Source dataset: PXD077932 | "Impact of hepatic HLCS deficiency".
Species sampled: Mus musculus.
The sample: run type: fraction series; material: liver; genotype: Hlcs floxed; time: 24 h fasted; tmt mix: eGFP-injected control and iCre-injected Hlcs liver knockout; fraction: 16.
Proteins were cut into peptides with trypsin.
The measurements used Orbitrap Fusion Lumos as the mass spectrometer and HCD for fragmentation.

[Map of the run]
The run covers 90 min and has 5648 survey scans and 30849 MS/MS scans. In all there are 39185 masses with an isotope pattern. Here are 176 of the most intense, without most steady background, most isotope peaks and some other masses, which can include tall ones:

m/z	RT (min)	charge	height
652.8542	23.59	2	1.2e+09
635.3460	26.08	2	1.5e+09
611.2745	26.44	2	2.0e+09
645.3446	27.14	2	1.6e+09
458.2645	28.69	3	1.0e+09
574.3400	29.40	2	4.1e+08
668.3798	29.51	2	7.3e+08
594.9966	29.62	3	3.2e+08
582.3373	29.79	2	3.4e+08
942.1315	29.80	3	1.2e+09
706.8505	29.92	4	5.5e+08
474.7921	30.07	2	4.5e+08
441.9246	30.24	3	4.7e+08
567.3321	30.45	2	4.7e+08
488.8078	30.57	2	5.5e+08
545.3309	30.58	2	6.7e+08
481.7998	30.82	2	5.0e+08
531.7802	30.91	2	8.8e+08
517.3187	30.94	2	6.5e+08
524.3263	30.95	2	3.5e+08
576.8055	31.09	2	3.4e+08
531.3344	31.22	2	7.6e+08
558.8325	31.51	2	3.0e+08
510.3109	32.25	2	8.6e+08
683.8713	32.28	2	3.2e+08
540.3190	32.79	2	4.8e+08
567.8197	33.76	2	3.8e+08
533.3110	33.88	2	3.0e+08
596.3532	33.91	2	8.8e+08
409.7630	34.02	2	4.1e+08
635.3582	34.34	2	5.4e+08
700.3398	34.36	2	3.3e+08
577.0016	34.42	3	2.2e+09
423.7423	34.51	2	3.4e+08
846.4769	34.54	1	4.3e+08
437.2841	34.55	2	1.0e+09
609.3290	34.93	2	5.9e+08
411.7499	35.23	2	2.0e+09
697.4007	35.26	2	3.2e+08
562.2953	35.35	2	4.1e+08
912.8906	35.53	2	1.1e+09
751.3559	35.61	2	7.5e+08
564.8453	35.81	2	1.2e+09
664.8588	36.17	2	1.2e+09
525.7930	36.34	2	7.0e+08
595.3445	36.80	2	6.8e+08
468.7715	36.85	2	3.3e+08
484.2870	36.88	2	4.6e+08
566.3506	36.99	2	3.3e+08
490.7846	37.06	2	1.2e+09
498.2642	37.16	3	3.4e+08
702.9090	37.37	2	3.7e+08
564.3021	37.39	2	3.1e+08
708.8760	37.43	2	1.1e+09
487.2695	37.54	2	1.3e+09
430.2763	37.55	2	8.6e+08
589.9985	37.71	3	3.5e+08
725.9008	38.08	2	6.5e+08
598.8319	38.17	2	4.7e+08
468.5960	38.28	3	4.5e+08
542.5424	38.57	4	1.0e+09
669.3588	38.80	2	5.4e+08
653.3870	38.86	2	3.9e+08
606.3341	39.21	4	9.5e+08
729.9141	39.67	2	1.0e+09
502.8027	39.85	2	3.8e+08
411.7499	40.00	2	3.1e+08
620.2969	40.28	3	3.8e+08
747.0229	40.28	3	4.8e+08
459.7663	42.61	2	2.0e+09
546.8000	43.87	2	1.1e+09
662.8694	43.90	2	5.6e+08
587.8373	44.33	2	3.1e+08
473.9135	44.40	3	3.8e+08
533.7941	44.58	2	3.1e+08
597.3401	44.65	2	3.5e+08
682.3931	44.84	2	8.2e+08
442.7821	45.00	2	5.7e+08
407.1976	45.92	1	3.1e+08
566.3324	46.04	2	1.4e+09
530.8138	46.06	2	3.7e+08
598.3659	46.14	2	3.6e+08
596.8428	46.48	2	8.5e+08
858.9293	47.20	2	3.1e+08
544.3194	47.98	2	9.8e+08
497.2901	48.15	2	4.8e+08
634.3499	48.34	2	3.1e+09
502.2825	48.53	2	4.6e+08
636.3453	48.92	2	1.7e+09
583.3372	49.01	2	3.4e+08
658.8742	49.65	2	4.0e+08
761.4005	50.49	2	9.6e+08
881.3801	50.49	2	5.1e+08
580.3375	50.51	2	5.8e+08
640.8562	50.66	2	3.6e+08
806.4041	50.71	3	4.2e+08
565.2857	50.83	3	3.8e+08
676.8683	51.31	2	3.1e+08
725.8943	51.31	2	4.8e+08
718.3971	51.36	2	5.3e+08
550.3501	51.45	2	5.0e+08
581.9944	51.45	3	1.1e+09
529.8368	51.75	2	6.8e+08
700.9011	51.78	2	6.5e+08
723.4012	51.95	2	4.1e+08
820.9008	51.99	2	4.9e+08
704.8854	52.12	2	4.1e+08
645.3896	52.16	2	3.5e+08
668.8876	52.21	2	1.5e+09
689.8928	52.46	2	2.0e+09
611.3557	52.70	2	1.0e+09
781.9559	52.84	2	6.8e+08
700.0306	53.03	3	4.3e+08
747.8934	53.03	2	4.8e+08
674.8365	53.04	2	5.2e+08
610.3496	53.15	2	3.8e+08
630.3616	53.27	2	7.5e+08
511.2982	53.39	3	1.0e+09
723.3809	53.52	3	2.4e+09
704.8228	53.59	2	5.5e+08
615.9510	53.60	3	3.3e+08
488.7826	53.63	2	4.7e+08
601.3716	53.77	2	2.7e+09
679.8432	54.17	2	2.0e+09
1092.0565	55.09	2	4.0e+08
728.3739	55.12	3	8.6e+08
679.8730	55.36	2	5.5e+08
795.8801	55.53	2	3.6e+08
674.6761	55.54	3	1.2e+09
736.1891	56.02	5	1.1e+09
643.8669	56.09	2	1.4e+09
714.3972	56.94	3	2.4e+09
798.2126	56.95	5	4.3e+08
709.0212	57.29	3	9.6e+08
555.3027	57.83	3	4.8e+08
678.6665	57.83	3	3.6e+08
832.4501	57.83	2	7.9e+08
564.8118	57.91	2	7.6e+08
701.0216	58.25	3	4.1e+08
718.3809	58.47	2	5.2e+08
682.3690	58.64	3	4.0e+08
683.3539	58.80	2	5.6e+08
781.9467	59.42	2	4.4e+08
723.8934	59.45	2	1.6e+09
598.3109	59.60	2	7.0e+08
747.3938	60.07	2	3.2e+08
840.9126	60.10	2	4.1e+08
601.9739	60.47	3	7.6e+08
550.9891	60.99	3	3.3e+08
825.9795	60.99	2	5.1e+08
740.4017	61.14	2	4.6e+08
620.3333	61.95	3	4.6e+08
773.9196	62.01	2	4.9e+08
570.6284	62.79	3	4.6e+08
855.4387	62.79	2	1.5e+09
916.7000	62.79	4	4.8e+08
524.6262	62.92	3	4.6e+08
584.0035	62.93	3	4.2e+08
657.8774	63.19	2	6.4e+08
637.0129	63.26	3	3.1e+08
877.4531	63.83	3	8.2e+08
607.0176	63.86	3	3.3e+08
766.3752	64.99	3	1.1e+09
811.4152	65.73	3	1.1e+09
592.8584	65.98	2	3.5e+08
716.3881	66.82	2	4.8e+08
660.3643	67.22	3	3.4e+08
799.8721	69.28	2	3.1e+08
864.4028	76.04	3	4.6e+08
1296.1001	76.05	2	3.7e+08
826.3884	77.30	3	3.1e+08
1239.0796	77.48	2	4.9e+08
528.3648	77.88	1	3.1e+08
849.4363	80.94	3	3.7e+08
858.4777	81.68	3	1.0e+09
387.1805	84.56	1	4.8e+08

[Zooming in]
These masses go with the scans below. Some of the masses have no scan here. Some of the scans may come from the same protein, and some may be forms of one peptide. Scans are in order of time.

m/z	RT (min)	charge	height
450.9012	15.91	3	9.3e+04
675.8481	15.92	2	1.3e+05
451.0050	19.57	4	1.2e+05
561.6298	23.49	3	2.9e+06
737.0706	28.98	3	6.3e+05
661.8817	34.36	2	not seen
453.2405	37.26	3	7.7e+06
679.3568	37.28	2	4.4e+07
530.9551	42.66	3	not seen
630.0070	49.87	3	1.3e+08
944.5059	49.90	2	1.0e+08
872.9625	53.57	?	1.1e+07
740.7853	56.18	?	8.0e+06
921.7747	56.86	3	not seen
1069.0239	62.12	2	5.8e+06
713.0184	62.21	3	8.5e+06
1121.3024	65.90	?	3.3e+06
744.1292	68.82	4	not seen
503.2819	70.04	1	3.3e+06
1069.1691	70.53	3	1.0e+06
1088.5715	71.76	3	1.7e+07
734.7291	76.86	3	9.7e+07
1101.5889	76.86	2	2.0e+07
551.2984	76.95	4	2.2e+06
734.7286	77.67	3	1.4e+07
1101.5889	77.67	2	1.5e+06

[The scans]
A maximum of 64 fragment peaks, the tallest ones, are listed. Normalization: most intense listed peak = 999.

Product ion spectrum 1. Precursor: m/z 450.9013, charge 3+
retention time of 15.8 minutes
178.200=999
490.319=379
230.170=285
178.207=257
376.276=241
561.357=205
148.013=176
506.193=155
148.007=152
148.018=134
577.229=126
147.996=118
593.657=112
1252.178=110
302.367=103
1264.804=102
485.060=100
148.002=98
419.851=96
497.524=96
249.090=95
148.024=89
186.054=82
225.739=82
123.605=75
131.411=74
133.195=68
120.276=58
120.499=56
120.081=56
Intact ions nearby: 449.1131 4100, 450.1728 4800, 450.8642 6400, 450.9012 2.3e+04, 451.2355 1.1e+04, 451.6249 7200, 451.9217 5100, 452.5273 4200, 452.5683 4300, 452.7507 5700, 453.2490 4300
Top candidate: TM[+15.9949]EQAAAAANK[+229.1629]
Match probability: 0.99
From: U2 small nuclear ribonucleoprotein B'' (Snrpb2, Q9CQI7)
Ion assignments:
tag ion 230.170
b2 249.090
y1 376.276
y2 490.319
b4 506.193
y3 561.357
b5 577.229

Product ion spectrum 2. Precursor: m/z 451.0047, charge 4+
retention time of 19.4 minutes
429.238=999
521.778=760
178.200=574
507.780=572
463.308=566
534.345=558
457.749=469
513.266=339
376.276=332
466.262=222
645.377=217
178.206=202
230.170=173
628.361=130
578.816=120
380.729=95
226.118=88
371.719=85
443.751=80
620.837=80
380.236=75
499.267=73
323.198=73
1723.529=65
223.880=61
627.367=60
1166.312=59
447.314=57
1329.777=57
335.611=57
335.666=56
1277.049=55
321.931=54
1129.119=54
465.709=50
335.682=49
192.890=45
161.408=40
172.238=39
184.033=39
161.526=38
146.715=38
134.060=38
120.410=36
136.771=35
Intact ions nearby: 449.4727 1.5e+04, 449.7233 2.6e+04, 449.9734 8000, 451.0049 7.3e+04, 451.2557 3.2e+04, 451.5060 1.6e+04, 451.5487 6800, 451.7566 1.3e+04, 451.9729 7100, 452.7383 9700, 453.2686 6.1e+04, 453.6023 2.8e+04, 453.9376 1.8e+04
Top candidate: [+229.1629]-STARPN[+0.9840]GQPQASK[+229.1629]
Match probability: 0.98
From: Ras-related protein Rab-5B (Rab5b, P61021)
Ion assignments:
internal QP 226.118
tag ion 230.170
b4^2 323.198
y1 376.276
y5^2 380.236
b6^2 429.238
b7^2 457.749
y2 463.308
b8-NH3^2 513.266
b8^2 521.778
y3 534.345
y9^2 578.816
b4-NH3 628.361

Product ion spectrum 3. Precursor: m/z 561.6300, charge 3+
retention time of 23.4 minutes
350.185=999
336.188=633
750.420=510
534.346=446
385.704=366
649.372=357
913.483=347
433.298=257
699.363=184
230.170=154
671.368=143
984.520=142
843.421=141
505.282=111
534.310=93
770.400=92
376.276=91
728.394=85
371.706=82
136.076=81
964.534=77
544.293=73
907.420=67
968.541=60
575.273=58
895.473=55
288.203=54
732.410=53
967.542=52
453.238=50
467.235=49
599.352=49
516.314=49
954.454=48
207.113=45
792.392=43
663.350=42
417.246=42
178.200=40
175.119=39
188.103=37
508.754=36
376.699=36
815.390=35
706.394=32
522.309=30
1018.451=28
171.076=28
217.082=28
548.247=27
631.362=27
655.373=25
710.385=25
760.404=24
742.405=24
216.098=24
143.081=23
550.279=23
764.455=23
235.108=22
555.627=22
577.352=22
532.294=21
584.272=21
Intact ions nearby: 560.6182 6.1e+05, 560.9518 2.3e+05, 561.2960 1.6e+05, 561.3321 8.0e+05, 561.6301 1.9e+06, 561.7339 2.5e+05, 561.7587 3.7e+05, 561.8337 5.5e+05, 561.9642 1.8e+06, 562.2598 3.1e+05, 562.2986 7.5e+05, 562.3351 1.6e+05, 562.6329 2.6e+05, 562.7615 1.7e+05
Top candidate: [+229.1629]-STSGHAYTDTGK[+229.1629]
Match probability: 0.99
From: Non-selective voltage-gated ion channel VDAC3 (Vdac3, Q60931)
Ion assignments:
immonium Y 136.076
internal AY-CO 207.113
internal TD 217.082
tag ion 230.170
internal AY 235.108
b5^2 350.185
y1 376.276
b6-H2O^2 376.699
b6^2 385.704
y2 433.298
b7^2 467.235
b3 505.282
b8-H2O^2 508.754
y3 534.346
b4-H2O 544.293
p-H2O^3 555.627
b9^2 575.273
y4-H2O 631.362
y4 649.372
a5 671.368
b5 699.363
y5-H2O 732.410
a6 742.405
y5 750.420
b6 770.400
y6-H2O 895.473
y6 913.483
y7 984.520

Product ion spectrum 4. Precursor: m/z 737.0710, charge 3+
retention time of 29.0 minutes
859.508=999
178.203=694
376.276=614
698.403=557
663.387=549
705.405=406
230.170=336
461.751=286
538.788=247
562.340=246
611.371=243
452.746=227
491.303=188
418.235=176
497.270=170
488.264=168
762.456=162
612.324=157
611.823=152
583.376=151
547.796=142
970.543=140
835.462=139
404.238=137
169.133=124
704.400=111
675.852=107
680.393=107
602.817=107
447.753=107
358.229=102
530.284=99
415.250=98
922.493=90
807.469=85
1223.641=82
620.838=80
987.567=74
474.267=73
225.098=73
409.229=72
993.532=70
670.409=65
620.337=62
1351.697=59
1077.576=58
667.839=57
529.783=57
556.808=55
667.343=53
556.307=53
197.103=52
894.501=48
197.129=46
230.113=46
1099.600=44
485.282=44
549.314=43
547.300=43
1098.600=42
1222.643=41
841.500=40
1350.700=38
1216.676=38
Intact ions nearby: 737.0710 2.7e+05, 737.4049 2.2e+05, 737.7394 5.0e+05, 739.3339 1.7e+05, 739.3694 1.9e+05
Top candidate: [+229.1629]-QGPVSHSATQQPVTADK[+229.1629]
Match probability: 0.99
From: WW domain-containing adapter protein with coiled-coil (Wac, Q924H7)
Ion assignments:
internal PV-CO 169.133
internal SH-CO 197.103
internal PV 197.129
internal SH 225.098
internal TQ 230.113
tag ion 230.170
b1 358.229
y1 376.276
b6-H2O^2 409.229
b2 415.250
b6^2 418.235
b7-H2O^2 452.746
b7^2 461.751
y7-H2O^2 485.282
b8-H2O^2 488.264
y2 491.303
b8^2 497.270
b9-H2O^2 538.788
b9^2 547.796
y8-H2O^2 549.314
y3 562.340
a4 583.376
b10-H2O^2 602.817
b4 611.371
b10^2 611.823
b10^2 iso1 612.324
y4 663.387
b11-NH3^2 667.343
b11-NH3^2 iso1 667.839
a5 670.409
b11^2 675.852
b5-H2O 680.393
b5 698.403
y5 762.456
a6 807.469
b6 835.462
y6-H2O 841.500
y6 859.508
a7 894.501
b7 922.493
y7-NH3 970.543
y7 987.567
b8 993.532
y8-NH3 1098.600
y8-NH3 iso1 1099.600
y9 1216.676
b10 1222.643
b11 1350.700
b11 iso1 1351.697

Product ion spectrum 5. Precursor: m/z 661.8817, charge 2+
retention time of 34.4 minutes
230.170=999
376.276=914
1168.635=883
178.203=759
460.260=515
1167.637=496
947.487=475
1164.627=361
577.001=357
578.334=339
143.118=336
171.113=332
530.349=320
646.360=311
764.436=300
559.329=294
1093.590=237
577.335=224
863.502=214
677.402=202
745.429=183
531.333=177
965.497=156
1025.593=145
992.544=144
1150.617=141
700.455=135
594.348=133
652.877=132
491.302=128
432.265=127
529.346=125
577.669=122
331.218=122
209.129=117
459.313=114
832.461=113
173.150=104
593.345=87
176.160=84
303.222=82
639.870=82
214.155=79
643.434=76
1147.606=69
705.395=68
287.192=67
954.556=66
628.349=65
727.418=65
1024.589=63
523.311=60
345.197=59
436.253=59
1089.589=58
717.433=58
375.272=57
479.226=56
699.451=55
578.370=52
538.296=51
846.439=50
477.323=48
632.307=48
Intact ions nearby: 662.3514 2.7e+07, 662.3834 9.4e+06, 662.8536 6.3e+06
Top candidate: [+229.1629]-TEVSVSDK[+229.1629]
Match probability: 0.99
From: N-acylneuraminate cytidylyltransferase (Cmas, Q99KK2)
Ion assignments:
tag ion 230.170
a1 303.222
b1 331.218
y1 376.276
a2 432.265
b2 460.260
y2 491.302
a3 531.333
b3 559.329
y3 578.334
b4-H2O 628.349
b4 646.360
p-H2O^2 652.877
y4 677.402
a5 717.433
b5-H2O 727.418
b5 745.429
y5 764.436
b6 832.461
y6 863.502
b7 947.487
y7 992.544

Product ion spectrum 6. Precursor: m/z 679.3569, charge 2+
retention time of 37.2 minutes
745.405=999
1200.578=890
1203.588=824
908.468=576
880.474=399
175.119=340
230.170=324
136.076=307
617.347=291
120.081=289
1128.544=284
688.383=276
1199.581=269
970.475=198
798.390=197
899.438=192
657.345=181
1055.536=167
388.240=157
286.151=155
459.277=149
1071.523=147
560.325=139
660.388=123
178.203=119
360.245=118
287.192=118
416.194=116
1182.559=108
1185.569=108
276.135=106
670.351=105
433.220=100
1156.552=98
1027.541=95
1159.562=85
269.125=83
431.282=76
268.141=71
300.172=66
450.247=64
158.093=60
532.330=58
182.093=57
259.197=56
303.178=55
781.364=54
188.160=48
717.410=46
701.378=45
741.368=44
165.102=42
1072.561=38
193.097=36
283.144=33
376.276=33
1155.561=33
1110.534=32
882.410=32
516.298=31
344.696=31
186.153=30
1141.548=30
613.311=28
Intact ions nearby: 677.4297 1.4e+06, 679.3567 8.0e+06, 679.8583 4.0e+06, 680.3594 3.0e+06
Top candidate: [+229.1629]-GTATGAGYFQR
Match probability: 0.99
From: Transmembrane protein 254 (Tmem254, P0DN89)
Ion assignments:
immonium F 120.081
immonium Y 136.076
y1-NH3 158.093
y1 175.119
tag ion 230.170
a1 259.197
internal FQ 276.135
y2-NH3 286.151
b1 287.192
y2 303.178
a2 360.245
b2 388.240
a3 431.282
y3-NH3 433.220
y3 450.247
b3 459.277
a4 532.330
b4 560.325
y4 613.311
b5 617.347
a6 660.388
p-H2O^2 670.351
b6 688.383
a7 717.410
y6 741.368
b7 745.405
y7-NH3 781.364
y7 798.390
a8 880.474
y8-NH3 882.410
y8 899.438
b8 908.468
y9 970.475
a9 1027.541
b9 1055.536
y10 1071.523

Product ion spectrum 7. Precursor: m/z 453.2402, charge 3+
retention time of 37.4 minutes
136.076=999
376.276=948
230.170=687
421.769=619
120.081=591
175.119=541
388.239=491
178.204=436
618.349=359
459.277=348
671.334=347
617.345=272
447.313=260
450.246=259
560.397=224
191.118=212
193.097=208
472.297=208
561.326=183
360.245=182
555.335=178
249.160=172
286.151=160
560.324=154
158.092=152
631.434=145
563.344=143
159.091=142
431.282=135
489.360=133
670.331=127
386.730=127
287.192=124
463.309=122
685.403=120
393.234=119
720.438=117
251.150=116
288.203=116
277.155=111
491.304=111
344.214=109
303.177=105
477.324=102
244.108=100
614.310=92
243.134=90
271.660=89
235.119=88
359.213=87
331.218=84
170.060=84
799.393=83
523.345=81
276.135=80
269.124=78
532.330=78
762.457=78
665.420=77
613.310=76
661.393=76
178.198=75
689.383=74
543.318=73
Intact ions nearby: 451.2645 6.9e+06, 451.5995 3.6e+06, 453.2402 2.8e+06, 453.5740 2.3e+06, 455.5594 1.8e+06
The same neutral mass as scan 6, in a different charge state and at about the same time. The peaks in common include scan 6's b2, b3, b4, b5, y1, y2, y3 and y4.
Top candidate: [+229.1629]-GTATGAGYFQR
Match probability: 0.99
From: Transmembrane protein 254 (Tmem254, P0DN89)
Ion assignments:
immonium F 120.081
immonium Y 136.076
y1-NH3 158.092
y1 175.119
tag ion 230.170
y2-NH3 286.151
b1 287.192
y2 303.177
a2 360.245
b2 388.239
a3 431.282
y3 450.246
b3 459.277
a4 532.330
b4 560.324
y4 613.310
b5 617.345
y5 670.331

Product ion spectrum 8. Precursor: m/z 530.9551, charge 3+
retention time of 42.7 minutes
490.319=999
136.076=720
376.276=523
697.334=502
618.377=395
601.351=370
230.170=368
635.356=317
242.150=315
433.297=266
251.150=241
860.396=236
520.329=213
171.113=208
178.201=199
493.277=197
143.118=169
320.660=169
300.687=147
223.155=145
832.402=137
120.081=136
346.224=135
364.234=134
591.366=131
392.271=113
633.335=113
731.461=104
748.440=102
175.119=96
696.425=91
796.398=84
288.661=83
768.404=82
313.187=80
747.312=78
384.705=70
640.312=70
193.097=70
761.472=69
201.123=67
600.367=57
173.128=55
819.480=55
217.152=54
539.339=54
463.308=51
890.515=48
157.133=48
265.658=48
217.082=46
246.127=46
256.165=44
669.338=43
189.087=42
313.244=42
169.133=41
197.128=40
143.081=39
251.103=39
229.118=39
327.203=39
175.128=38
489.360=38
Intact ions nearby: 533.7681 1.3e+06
Top candidate: HLIEM[+15.9949]GYLQGGK[+229.1629]
Match probability: 0.99
From: N-acylneuraminate cytidylyltransferase (Cmas, Q99KK2)
Ion assignments:
immonium Y 136.076
y2^2 217.152
a2 223.155
tag ion 230.170
internal LQ 242.150
b2 251.150
b5^2 320.660
b3-H2O 346.224
b3 364.234
y1 376.276
y2 433.297
y3 490.319
b4 493.277
y4-H2O 600.367
y4-NH3 601.351
y4 618.377
b6-CH4SO 633.335
b5 640.312
a6 669.338
b6 697.334
y5 731.461
b7-CH4SO 796.398
a7 832.402
b7 860.396

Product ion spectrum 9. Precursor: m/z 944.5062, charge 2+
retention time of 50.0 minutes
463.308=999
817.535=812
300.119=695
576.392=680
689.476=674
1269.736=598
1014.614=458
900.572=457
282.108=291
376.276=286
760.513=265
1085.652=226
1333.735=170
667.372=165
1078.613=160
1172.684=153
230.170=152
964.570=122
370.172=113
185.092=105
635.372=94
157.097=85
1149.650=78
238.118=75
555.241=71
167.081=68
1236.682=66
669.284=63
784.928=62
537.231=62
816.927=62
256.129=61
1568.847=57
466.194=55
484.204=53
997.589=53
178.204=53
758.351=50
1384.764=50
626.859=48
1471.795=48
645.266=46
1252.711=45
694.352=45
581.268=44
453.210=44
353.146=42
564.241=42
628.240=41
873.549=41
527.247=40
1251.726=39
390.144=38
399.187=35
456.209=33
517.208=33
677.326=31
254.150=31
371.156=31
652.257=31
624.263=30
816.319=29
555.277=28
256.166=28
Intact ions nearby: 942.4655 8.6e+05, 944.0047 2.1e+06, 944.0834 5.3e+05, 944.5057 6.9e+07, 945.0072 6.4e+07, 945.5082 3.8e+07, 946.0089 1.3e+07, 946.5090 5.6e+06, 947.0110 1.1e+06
Top candidate: VGVPSDPSANM[+15.9949]GALISK[+229.1629]
Match probability: 0.99
From: 2-aminomuconic semialdehyde dehydrogenase (Aldh8a1, Q8BH00)
Ion assignments:
b2 157.097
internal PS-H2O 167.081
internal PS 185.092
tag ion 230.170
internal PSA-H2O 238.118
internal GVP 254.150
internal PSA 256.129
b3 256.166
internal PSD-H2O 282.108
internal PSD 300.119
internal PSAN 370.172
internal DPSA 371.156
y1 376.276
internal ANM[+15.9949]G 390.144
internal VPSD 399.187
y2 463.308
internal PSDPS 484.204
internal PSANM[+15.9949] 517.208
internal PSDPSA 555.241
b6 555.277
y3 576.392
y11-CH4SO^2 635.372
y11^2 667.372
y4 689.476
y5 760.513
y14-CH4SO^2 784.928
y14^2 816.927
y6 817.535
y7-CH4SO 900.572
y7 964.570
y8-CH4SO 1014.614
y8 1078.613
y9-CH4SO 1085.652
y9 1149.650
y10-CH4SO 1172.684
y10 1236.682
y11-CH4SO 1269.736
y11 1333.735
y12-CH4SO 1384.764
y13-CH4SO 1471.795
y14-CH4SO 1568.847

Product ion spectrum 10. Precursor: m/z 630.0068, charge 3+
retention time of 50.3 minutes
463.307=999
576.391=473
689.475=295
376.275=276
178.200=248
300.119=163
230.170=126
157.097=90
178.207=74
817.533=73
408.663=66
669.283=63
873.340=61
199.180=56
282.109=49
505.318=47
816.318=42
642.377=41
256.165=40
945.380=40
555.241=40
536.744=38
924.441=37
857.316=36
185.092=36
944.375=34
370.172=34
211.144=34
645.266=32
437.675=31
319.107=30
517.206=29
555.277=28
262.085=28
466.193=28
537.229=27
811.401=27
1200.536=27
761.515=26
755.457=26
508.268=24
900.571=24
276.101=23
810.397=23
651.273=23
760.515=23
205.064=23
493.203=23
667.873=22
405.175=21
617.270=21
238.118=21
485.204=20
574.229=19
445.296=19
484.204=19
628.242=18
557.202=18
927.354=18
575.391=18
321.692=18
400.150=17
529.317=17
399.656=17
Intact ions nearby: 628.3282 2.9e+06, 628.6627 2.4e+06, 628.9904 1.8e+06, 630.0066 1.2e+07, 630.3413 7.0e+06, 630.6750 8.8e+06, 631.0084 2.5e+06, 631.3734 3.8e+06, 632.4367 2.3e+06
The same neutral mass as scan 9, in a different charge state and at about the same time. Shared peaks include that scan's b3, b6, y1, y2, y3, y4, y5 and y6.
Top candidate: VGVPSDPSANM[+15.9949]GALISK[+229.1629]
Match probability: 0.99
From: 2-aminomuconic semialdehyde dehydrogenase (Aldh8a1, Q8BH00)
Ion assignments:
b2 157.097
internal PS 185.092
internal M[+15.9949]G 205.064
tag ion 230.170
b3 256.165
internal NM[+15.9949] 262.085
internal M[+15.9949]GA 276.101
internal PSD-H2O 282.109
internal PSD 300.119
internal NM[+15.9949]G 319.107
internal PSAN 370.172
y1 376.275
y2-H2O 445.296
y2 463.307
internal PSDPS 484.204
internal PSANM[+15.9949] 517.206
internal PSDPSA 555.241
b6 555.277
internal PSANM[+15.9949]G 574.229
y3 576.391
y4 689.475
y5 760.515
b9 810.397
y6 817.533
y7-CH4SO 900.571
b10 924.441

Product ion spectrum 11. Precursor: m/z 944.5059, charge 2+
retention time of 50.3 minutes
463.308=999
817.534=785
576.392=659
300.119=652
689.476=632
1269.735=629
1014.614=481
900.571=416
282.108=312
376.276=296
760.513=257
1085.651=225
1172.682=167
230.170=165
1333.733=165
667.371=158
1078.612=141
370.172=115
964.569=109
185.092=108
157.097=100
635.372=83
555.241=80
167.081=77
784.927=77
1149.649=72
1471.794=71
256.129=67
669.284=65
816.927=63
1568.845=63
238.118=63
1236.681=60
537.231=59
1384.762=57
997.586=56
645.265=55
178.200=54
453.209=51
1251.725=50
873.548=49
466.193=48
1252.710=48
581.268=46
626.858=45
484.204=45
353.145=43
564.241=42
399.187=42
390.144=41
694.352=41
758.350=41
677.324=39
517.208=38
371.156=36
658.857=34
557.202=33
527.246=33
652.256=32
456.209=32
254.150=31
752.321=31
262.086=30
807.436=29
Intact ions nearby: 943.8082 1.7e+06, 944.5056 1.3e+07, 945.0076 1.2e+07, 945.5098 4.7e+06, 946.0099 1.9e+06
Same precursor as scan 9 and at about the same time. Shared peaks include that scan's y6, y7, y8, y9, y10, y11, y11^2 and y14^2.
Top candidate: VGVPSDPSANM[+15.9949]GALISK[+229.1629]
Match probability: 0.99
From: 2-aminomuconic semialdehyde dehydrogenase (Aldh8a1, Q8BH00)
Ion assignments:
b2 157.097
internal PS-H2O 167.081
internal PS 185.092
tag ion 230.170
internal PSA-H2O 238.118
internal GVP 254.150
internal PSA 256.129
internal NM[+15.9949] 262.086
internal PSD-H2O 282.108
internal PSD 300.119
internal PSAN 370.172
internal DPSA 371.156
y1 376.276
internal ANM[+15.9949]G 390.144
internal VPSD 399.187
y2 463.308
internal PSDPS 484.204
internal PSANM[+15.9949] 517.208
internal PSDPSA 555.241
y3 576.392
y11-CH4SO^2 635.372
y11-NH3^2 658.857
y11^2 667.371
y4 689.476
y5 760.513
y14-CH4SO^2 784.927
y14^2 816.927
y6 817.534
y7-CH4SO 900.571
y7 964.569
y8-CH4SO 1014.614
y8 1078.612
y9-CH4SO 1085.651
y9 1149.649
y10-CH4SO 1172.682
y10 1236.681
y11-CH4SO 1269.735
y11 1333.733
y12-CH4SO 1384.762
y13-CH4SO 1471.794
y14-CH4SO 1568.845

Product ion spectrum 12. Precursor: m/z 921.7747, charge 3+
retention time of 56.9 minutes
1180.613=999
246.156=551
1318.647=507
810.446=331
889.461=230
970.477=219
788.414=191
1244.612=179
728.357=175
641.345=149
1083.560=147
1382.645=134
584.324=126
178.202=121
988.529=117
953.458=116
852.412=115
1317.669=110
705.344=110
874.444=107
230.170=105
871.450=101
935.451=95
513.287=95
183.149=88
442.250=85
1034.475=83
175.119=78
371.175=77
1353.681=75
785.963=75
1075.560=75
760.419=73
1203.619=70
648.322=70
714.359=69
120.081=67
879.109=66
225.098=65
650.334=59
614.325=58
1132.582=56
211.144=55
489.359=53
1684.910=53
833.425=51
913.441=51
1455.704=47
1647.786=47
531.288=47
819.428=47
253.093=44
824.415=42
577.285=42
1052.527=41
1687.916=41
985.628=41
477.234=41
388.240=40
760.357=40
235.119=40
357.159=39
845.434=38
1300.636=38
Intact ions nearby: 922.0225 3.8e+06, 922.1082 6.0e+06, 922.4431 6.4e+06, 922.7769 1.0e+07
Top candidate: [+229.1629]-M[+15.9949]EAAGFTVSGADHPIC[+57.0215]PVM[+15.9949]LGDAR
Match probability: 0.99
From: 2-amino-3-ketobutyrate coenzyme A ligase, mitochondrial (Gcat, O88986)
Ion assignments:
immonium F 120.081
y1 175.119
tag ion 230.170
y2 246.156
internal C[+57.0215]PV 357.159
internal PIC[+57.0215] 371.175
b2-CH4SO 442.250
b3-CH4SO 513.287
y5 531.288
b3 577.285
b4-CH4SO 584.324
y6-CH4SO 614.325
b5-CH4SO 641.345
b4 648.322
b5 705.344
b13^2 760.357
b6-CH4SO 788.414
y8-CH4SO 810.446
a6 824.415
b6 852.412
y8 874.444
b7-CH4SO 889.461
b7-H2O 935.451
b7 953.458
y9-CH4SO 970.477
b8-CH4SO 988.529
y9 1034.475
b8 1052.527
b9-CH4SO 1075.560
y10-CH4SO 1083.560
b10-CH4SO 1132.582
y11-CH4SO 1180.613
b11-CH4SO 1203.619
y11 1244.612
y12-CH4SO 1317.669
b12-CH4SO 1318.647
b12 1382.645
b13-CH4SO 1455.704
y16-CH4SO 1647.786

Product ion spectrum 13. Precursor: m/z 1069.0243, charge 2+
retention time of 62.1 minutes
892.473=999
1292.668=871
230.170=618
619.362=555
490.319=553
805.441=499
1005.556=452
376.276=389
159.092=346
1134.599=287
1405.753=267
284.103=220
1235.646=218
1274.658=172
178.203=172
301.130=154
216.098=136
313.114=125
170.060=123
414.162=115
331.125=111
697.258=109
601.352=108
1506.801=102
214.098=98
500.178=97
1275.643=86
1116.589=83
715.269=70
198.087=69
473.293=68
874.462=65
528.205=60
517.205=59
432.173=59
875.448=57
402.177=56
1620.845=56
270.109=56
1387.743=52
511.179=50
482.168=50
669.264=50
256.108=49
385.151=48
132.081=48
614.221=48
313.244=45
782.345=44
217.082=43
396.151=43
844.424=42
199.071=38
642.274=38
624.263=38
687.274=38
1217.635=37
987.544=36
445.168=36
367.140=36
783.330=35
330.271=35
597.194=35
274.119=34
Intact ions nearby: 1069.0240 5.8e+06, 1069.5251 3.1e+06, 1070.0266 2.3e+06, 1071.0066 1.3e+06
Top candidate: WNTDNTLGTEISWENK[+229.1629]
Match probability: 0.99
From: Non-selective voltage-gated ion channel VDAC3 (Vdac3, Q60931)
Ion assignments:
immonium W 159.092
internal NT-H2O 198.087
internal TD-H2O 199.071
internal NT 216.098
internal TD 217.082
tag ion 230.170
internal SW-H2O 256.108
internal SW 274.119
b2-NH3 284.103
b2 301.130
internal NTD-H2O 313.114
internal NTD 331.125
y1 376.276
b3-NH3 385.151
b3 402.177
internal TDNT 432.173
internal NTDN 445.168
y2-NH3 473.293
y2 490.319
b4-NH3 500.178
b4 517.205
y3-H2O 601.352
b5-NH3 614.221
y3 619.362
b6-NH3 715.269
y4 805.441
y5-H2O 874.462
y5-NH3 875.448
y5 892.473
y6-H2O 987.544
y6 1005.556
y7-H2O 1116.589
y7 1134.599
y8-H2O 1217.635
y8 1235.646
y9-H2O 1274.658
y9-NH3 1275.643
y9 1292.668
y10-H2O 1387.743
y10 1405.753
y11 1506.801
y12 1620.845

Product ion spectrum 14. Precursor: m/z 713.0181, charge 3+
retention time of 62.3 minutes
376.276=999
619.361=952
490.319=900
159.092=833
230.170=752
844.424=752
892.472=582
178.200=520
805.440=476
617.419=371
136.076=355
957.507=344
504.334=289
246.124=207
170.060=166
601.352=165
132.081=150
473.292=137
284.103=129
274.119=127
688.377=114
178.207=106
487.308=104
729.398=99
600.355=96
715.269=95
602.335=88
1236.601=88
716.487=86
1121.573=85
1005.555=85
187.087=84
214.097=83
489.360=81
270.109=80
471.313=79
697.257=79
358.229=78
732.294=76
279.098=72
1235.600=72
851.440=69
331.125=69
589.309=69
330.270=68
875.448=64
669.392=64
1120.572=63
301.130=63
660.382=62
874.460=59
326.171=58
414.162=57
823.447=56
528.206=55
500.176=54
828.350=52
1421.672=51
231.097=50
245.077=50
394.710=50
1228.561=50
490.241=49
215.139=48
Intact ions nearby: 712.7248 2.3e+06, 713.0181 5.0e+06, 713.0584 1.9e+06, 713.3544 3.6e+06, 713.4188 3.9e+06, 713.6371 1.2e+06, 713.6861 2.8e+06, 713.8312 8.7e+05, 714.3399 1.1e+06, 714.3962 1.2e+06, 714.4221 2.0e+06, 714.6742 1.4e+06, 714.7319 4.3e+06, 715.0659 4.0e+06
Same neutral mass as scan 13, at another charge and at about the same time. Shared peaks include scan 13's b2, y1, y2, y3, y4, y5 and y6.
Top candidate: WNTDNTLGTEISWENK[+229.1629]
Match probability: 0.99
From: Non-selective voltage-gated ion channel VDAC3 (Vdac3, Q60931)
Ion assignments:
immonium W 159.092
internal TL 215.139
tag ion 230.170
internal TE 231.097
internal SW-CO 246.124
internal SW 274.119
b2-NH3 284.103
b2 301.130
internal NTD 331.125
y1 376.276
y4-NH3^2 394.710
y2-NH3 473.292
y2 490.319
b4-NH3 500.176
y3-H2O 601.352
y3-NH3 602.335
y3 619.361
b6-NH3 715.269
b6 732.294
y4 805.440
b7-NH3 828.350
y5-H2O 874.460
y5-NH3 875.448
y5 892.472
y6 1005.555

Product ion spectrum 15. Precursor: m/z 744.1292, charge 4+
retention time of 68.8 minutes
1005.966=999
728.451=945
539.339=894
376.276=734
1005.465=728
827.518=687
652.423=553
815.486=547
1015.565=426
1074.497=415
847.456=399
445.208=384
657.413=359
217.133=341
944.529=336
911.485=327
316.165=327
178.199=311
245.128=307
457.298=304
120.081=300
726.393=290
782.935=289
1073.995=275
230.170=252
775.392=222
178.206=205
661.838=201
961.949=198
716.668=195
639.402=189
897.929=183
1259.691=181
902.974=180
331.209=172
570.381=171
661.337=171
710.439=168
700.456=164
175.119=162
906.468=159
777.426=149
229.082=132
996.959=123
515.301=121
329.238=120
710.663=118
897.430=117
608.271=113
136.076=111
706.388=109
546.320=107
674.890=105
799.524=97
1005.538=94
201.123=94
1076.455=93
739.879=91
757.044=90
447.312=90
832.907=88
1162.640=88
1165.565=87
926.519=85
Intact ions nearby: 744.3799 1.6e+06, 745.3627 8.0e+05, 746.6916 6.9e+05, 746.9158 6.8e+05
Top candidate: [+229.1629]-VQISAVHSEEDIDRC[+57.0215]VEAFVEVGR
Match probability: 0.99
From: 2-amino-3-ketobutyrate coenzyme A ligase, mitochondrial (Gcat, O88986)
Ion assignments:
immonium F 120.081
y1 175.119
tag ion 230.170
b1 329.238
y3 331.209
b2 457.298
b3 570.381
b4-H2O 639.402
b4 657.413
y11^2 661.337
y11^2 iso1 661.838
a5 700.456
y6 706.388
b5-H2O 710.439
b5 728.451
p-NH3^4 739.879
y13^2 775.392
y7 777.426
a6 799.524
b6 827.518
y14^2 832.907
y15^2 897.430
y15^2 iso1 897.929
y8 906.468
y16^2 961.949
y17-NH3^2 996.959
y17^2 1005.465
y9 1005.538
y17^2 iso1 1005.966
y18^2 1073.995
y18^2 iso1 1074.497
b9-H2O 1162.640
y10 1165.565

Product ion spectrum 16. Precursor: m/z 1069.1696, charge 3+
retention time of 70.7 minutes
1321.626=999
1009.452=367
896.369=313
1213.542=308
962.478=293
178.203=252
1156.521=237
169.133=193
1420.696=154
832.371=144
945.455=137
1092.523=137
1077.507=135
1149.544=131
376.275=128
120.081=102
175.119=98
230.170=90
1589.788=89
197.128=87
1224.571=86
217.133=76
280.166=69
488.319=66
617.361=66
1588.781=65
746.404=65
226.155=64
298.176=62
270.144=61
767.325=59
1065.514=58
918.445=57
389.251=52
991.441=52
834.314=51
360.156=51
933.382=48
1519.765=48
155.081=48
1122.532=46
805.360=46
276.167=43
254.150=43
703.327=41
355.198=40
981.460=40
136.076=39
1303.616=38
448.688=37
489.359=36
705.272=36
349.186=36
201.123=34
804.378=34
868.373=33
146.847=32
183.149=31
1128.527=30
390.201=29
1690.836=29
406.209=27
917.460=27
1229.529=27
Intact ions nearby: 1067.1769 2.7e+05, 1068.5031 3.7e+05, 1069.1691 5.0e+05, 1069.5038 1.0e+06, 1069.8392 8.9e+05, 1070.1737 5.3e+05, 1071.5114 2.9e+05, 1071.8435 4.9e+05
Top candidate: [+229.1629]-C[+57.0215]M[+31.9898]TEEIFGPVTC[+57.0215]VVPFDSEEEVITR
Match probability: 0.85
Runners-up: anything else [0.15]
From: 2-aminomuconic semialdehyde dehydrogenase (Aldh8a1, Q8BH00)
Ion assignments:
immonium F 120.081
y1 175.119
tag ion 230.170
internal GPV 254.150
y2 276.167
internal PVT-H2O 280.166
internal PVT 298.176
internal GPVT 355.198
internal PFD 360.156
y3 389.251
b1 390.201
y4 488.319
y5 617.361
internal PFDSEE 705.272
y6 746.404
y8-NH3 945.455
y8 962.478
y9 1077.507
y10 1224.571
b8 1229.529
y11-H2O 1303.616
y11 1321.626
y12 1420.696
y13 1519.765

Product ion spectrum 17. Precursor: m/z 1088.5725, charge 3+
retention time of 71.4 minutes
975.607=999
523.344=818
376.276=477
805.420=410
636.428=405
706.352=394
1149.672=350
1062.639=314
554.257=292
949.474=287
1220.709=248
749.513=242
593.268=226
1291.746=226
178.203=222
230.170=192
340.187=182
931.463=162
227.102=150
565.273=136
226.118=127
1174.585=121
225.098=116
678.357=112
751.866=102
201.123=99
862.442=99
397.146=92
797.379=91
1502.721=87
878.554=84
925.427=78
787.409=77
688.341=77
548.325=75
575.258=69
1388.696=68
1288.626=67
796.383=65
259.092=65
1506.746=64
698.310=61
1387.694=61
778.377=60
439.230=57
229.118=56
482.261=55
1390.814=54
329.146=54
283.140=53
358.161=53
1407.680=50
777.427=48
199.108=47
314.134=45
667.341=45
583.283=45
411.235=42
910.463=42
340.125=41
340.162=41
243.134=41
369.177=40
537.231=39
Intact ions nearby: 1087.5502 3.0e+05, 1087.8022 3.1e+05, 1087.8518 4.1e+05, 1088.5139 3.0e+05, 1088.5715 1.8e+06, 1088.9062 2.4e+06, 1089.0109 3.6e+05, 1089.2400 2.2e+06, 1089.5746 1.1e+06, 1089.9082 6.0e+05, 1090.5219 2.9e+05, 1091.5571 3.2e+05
Top candidate: no confident match

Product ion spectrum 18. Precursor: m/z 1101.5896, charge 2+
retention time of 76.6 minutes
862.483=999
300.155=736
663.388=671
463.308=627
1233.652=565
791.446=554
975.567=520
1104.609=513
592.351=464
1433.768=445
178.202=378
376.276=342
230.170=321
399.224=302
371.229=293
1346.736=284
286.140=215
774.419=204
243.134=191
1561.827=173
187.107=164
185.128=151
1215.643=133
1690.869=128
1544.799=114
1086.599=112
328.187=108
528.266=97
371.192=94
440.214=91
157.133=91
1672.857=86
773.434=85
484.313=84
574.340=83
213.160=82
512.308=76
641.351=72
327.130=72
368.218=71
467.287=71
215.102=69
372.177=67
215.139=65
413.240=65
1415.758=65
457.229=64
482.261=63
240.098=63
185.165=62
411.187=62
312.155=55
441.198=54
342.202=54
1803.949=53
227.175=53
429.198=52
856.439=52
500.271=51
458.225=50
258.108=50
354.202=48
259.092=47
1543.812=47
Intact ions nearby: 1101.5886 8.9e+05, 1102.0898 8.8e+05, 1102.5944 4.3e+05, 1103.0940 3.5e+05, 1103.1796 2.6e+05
Top candidate: LADVLEQSLEELAQAESK[+229.1629]
Match probability: 0.99
From: 2-aminomuconic semialdehyde dehydrogenase (Aldh8a1, Q8BH00)
Ion assignments:
a2 157.133
b2 185.128
internal VL-CO 185.165
internal DV-CO 187.107
internal VL 213.160
internal DV 215.102
internal LE-CO 215.139
tag ion 230.170
internal EQ-H2O 240.098
internal LE 243.134
internal EQ 258.108
internal EE 259.092
internal ADV 286.140
b3 300.155
internal DVL 328.187
internal VLE 342.202
internal LEQ 371.192
a4 371.229
internal LEE 372.177
y1 376.276
b4 399.224
internal DVLE 457.229
internal LEQS 458.225
y2 463.308
a5 484.313
b5 512.308
y3-H2O 574.340
y3 592.351
b6 641.351
y4 663.388
y5-H2O 773.434
y5-NH3 774.419
y5 791.446
b8 856.439
y6 862.483
y7 975.567
y8-H2O 1086.599
y8 1104.609
y9-H2O 1215.643
y9 1233.652
y10 1346.736
y11-H2O 1415.758
y11 1433.768
y12-H2O 1543.812
y12-NH3 1544.799
y12 1561.827
y13-H2O 1672.857
y13 1690.869
y14 1803.949

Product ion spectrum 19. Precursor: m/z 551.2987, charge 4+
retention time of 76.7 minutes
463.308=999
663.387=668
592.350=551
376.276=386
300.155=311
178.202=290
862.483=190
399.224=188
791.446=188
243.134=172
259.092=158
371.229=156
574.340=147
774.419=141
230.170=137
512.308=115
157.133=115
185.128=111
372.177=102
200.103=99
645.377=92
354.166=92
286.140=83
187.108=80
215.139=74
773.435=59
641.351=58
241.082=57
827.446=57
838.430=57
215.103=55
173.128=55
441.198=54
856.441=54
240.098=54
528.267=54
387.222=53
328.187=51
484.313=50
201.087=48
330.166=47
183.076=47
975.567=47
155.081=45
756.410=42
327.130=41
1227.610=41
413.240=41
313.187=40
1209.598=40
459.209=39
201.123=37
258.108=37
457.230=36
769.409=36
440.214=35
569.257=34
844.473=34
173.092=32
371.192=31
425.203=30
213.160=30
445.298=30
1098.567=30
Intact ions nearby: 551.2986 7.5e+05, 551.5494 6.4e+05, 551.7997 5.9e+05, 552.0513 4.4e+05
Same neutral mass as scan 18, at another charge and at about the same time. Recurring here: that scan's b8, y1, y2, y3, y4, y5, y6 and y7.
Top candidate: LADVLEQSLEELAQAESK[+229.1629]
Match probability: 0.99
From: 2-aminomuconic semialdehyde dehydrogenase (Aldh8a1, Q8BH00)
Ion assignments:
a2 157.133
internal AE-CO 173.092
internal SL-CO 173.128
internal AE-H2O 183.076
b2 185.128
internal DV-CO 187.108
internal AQ 200.103
internal AE 201.087
internal SL 201.123
internal VL 213.160
internal DV 215.103
internal LE-CO 215.139
tag ion 230.170
internal EQ-H2O 240.098
internal EE-H2O 241.082
internal LE 243.134
internal EQ 258.108
internal EE 259.092
internal ADV 286.140
b3 300.155
internal LAQ 313.187
internal DVL 328.187
internal SLE 330.166
internal LEE-H2O 354.166
internal LEQ 371.192
a4 371.229
internal LEE 372.177
y1 376.276
y5-H2O^2 387.222
b4 399.224
y2-H2O 445.298
internal DVLE 457.230
internal SLEE 459.209
y2 463.308
a5 484.313
b5 512.308
y3-H2O 574.340
y3 592.350
b6 641.351
y4-H2O 645.377
y4 663.387
b7 769.409
y5-H2O 773.435
y5-NH3 774.419
y5 791.446
b8-H2O 838.430
y6-H2O 844.473
b8 856.441
y6 862.483
y7 975.567
b10 1098.567
b11-H2O 1209.598
b11 1227.610

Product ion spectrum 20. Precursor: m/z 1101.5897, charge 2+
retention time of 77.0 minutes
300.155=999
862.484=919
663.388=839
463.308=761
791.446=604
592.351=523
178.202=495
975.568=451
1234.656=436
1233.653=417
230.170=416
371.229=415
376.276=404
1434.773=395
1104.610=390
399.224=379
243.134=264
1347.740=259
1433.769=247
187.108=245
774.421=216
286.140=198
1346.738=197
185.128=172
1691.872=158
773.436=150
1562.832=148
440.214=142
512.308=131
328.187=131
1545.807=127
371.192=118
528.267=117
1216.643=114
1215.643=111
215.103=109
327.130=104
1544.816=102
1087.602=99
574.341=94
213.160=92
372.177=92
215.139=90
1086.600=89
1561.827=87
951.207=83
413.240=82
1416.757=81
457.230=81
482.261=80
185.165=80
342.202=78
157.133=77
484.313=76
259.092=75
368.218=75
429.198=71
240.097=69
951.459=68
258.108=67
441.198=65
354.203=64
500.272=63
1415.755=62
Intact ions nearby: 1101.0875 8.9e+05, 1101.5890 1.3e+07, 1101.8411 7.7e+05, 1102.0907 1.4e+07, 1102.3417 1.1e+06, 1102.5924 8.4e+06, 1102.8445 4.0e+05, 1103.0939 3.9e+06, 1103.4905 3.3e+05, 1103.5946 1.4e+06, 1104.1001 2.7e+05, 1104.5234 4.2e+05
The same precursor as scan 18 and at about the same time. Shared peaks include scan 18's y5, y6, y7, y8, y9, y10, y11 and y12.
Top candidate: LADVLEQSLEELAQAESK[+229.1629]
Match probability: 0.99
From: 2-aminomuconic semialdehyde dehydrogenase (Aldh8a1, Q8BH00)
Ion assignments:
a2 157.133
b2 185.128
internal VL-CO 185.165
internal DV-CO 187.108
internal VL 213.160
internal DV 215.103
internal LE-CO 215.139
tag ion 230.170
internal EQ-H2O 240.097
internal LE 243.134
internal EQ 258.108
internal EE 259.092
internal ADV 286.140
b3 300.155
internal DVL 328.187
internal VLE 342.202
internal LEQ 371.192
a4 371.229
internal LEE 372.177
y1 376.276
b4 399.224
internal DVLE 457.230
y2 463.308
a5 484.313
b5 512.308
y3-H2O 574.341
y3 592.351
y4 663.388
y5-H2O 773.436
y5-NH3 774.421
y5 791.446
y6 862.484
y7 975.568
y8-H2O 1086.600
y8-H2O iso1 1087.602
y8 1104.610
y9-H2O 1215.643
y9-H2O iso1 1216.643
y9 1233.653
y9 iso1 1234.656
y10 1346.738
y10 iso1 1347.740
y11-H2O 1415.755
y11-H2O iso1 1416.757
y11 1433.769
y11 iso1 1434.773
y12 1561.827
y12 iso1 1562.832

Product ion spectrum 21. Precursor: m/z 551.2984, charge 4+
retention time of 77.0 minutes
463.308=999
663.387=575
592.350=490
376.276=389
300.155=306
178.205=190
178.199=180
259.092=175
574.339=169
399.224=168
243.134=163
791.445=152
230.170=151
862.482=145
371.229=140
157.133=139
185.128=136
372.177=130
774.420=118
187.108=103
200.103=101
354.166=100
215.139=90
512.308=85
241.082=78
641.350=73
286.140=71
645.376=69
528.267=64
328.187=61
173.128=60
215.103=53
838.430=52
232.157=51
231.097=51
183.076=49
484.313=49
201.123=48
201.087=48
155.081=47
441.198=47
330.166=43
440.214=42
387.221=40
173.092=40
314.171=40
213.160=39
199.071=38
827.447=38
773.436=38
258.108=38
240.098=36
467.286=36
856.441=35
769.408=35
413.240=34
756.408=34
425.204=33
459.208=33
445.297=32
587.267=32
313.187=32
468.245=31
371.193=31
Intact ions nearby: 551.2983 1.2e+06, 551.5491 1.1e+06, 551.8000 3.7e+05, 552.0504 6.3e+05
Same neutral mass as scan 18, at another charge and at about the same time. Recurring here: scan 18's b6, b8, y1, y2, y3, y4, y5 and y6.
Top candidate: LADVLEQSLEELAQAESK[+229.1629]
Match probability: 0.99
From: 2-aminomuconic semialdehyde dehydrogenase (Aldh8a1, Q8BH00)
Ion assignments:
a2 157.133
internal AE-CO 173.092
internal SL-CO 173.128
internal AE-H2O 183.076
b2 185.128
internal DV-CO 187.108
internal AQ 200.103
internal AE 201.087
internal SL 201.123
internal VL 213.160
internal DV 215.103
internal LE-CO 215.139
tag ion 230.170
internal EE-CO 231.097
y2^2 232.157
internal EQ-H2O 240.098
internal EE-H2O 241.082
internal LE 243.134
internal EQ 258.108
internal EE 259.092
internal ADV 286.140
b3 300.155
internal LAQ 313.187
internal ELA 314.171
internal DVL 328.187
internal SLE 330.166
internal LEE-H2O 354.166
internal LEQ 371.193
a4 371.229
internal LEE 372.177
y1 376.276
y5-H2O^2 387.221
b4 399.224
y2-H2O 445.297
internal SLEE 459.208
y2 463.308
a5 484.313
b5 512.308
y3-H2O 574.339
y3 592.350
b6 641.350
y4-H2O 645.376
y4 663.387
b7 769.408
y5-H2O 773.436
y5-NH3 774.420
y5 791.445
b8-H2O 838.430
b8 856.441
y6 862.482

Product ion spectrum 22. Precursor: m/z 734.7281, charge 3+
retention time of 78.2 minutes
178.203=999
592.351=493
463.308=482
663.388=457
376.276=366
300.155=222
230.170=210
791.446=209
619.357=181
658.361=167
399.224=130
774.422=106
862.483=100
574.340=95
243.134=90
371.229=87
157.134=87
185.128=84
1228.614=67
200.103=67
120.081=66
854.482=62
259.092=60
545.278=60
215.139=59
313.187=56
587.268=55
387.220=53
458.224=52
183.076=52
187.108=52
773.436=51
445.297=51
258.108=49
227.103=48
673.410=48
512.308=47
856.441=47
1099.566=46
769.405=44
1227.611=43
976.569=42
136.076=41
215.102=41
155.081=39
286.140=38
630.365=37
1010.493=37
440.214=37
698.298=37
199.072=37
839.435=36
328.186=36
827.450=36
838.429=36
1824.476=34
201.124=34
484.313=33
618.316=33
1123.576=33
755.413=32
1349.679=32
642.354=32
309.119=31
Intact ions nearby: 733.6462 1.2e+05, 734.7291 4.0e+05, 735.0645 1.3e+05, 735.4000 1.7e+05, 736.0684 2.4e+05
The same neutral mass as scan 21, in a different charge state. Shared peaks include that scan's b7, b8, y1, y2, y3, y4, y5 and y6.
Top candidate: LADVLEQSLEELAQAESK[+229.1629]
Match probability: 0.99
From: 2-aminomuconic semialdehyde dehydrogenase (Aldh8a1, Q8BH00)
Ion assignments:
a2 157.134
b2 185.128
internal DV-CO 187.108
internal AQ 200.103
internal SL 201.124
internal DV 215.102
internal LE-CO 215.139
tag ion 230.170
internal LE 243.134
internal EQ 258.108
internal EE 259.092
internal ADV 286.140
b3 300.155
internal LAQ 313.187
internal DVL 328.186
a4 371.229
y1 376.276
y5-H2O^2 387.220
b4 399.224
y2-H2O 445.297
internal LEQS 458.224
y2 463.308
a5 484.313
b5 512.308
y3-H2O 574.340
y3 592.351
y4 663.388
b7 769.405
y5-H2O 773.436
y5-NH3 774.422
y5 791.446
b8-H2O 838.429
b8-H2O iso1 839.435
b8 856.441
y6 862.483
b11 1227.611

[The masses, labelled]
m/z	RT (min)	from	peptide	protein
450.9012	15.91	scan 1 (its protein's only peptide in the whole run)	TM[+15.9949]EQAAAAANK[+229.1629]	Snrpb2 (rests on one peptide)
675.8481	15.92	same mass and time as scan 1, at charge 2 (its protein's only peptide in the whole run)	TM[+15.9949]EQAAAAANK[+229.1629]	Snrpb2 (rests on one peptide)
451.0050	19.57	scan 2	[+229.1629]-STARPN[+0.9840]GQPQASK[+229.1629]	Rab5b
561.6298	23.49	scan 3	[+229.1629]-STSGHAYTDTGK[+229.1629]	Vdac3
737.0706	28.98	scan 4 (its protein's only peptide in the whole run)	[+229.1629]-QGPVSHSATQQPVTADK[+229.1629]	Wac (rests on one peptide)
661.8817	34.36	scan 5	[+229.1629]-TEVSVSDK[+229.1629]	Cmas
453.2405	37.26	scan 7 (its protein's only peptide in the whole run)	[+229.1629]-GTATGAGYFQR	Tmem254 (rests on one peptide)
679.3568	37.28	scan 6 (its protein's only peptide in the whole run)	[+229.1629]-GTATGAGYFQR	Tmem254 (rests on one peptide)
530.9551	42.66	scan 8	HLIEM[+15.9949]GYLQGGK[+229.1629]	Cmas
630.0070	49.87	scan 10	VGVPSDPSANM[+15.9949]GALISK[+229.1629]	Aldh8a1
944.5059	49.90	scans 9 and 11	VGVPSDPSANM[+15.9949]GALISK[+229.1629]	Aldh8a1
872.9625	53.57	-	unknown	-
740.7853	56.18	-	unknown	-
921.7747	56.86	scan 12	[+229.1629]-M[+15.9949]EAAGFTVSGADHPIC[+57.0215]PVM[+15.9949]LGDAR	Gcat
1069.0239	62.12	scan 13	WNTDNTLGTEISWENK[+229.1629]	Vdac3
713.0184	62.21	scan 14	WNTDNTLGTEISWENK[+229.1629]	Vdac3
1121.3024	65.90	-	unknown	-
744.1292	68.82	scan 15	[+229.1629]-VQISAVHSEEDIDRC[+57.0215]VEAFVEVGR	Gcat
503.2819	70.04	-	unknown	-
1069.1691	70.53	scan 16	[+229.1629]-C[+57.0215]M[+31.9898]TEEIFGPVTC[+57.0215]VVPFDSEEEVITR	Aldh8a1
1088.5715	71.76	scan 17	unknown	-
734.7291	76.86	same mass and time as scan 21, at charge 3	LADVLEQSLEELAQAESK[+229.1629]	Aldh8a1
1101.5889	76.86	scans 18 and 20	LADVLEQSLEELAQAESK[+229.1629]	Aldh8a1
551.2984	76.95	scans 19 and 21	LADVLEQSLEELAQAESK[+229.1629]	Aldh8a1
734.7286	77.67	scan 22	LADVLEQSLEELAQAESK[+229.1629]	Aldh8a1
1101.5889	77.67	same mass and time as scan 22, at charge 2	LADVLEQSLEELAQAESK[+229.1629]	Aldh8a1

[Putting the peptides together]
- Scans 3, 13 and 14: 2 peptides of Non-selective voltage-gated ion channel VDAC3 (Vdac3, Q60931). These scans cover residues 42-53 and 75-90 of its 283 residues.
- Scans 5 and 8: 2 peptides of N-acylneuraminate cytidylyltransferase (Cmas, Q99KK2). These scans cover residues 221-232 and 341-348 of its 432 residues.
- Scans 9, 10, 11, 16, 18, 19, 20, 21 and 22: 3 peptides of 2-aminomuconic semialdehyde dehydrogenase (Aldh8a1, Q8BH00). These scans cover residues 76-93, 316-332 and 387-411 of its 487 residues.
- Scans 12 and 15: 2 peptides of 2-amino-3-ketobutyrate coenzyme A ligase, mitochondrial (Gcat, O88986). These scans cover residues 331-354 and 387-410 of its 416 residues.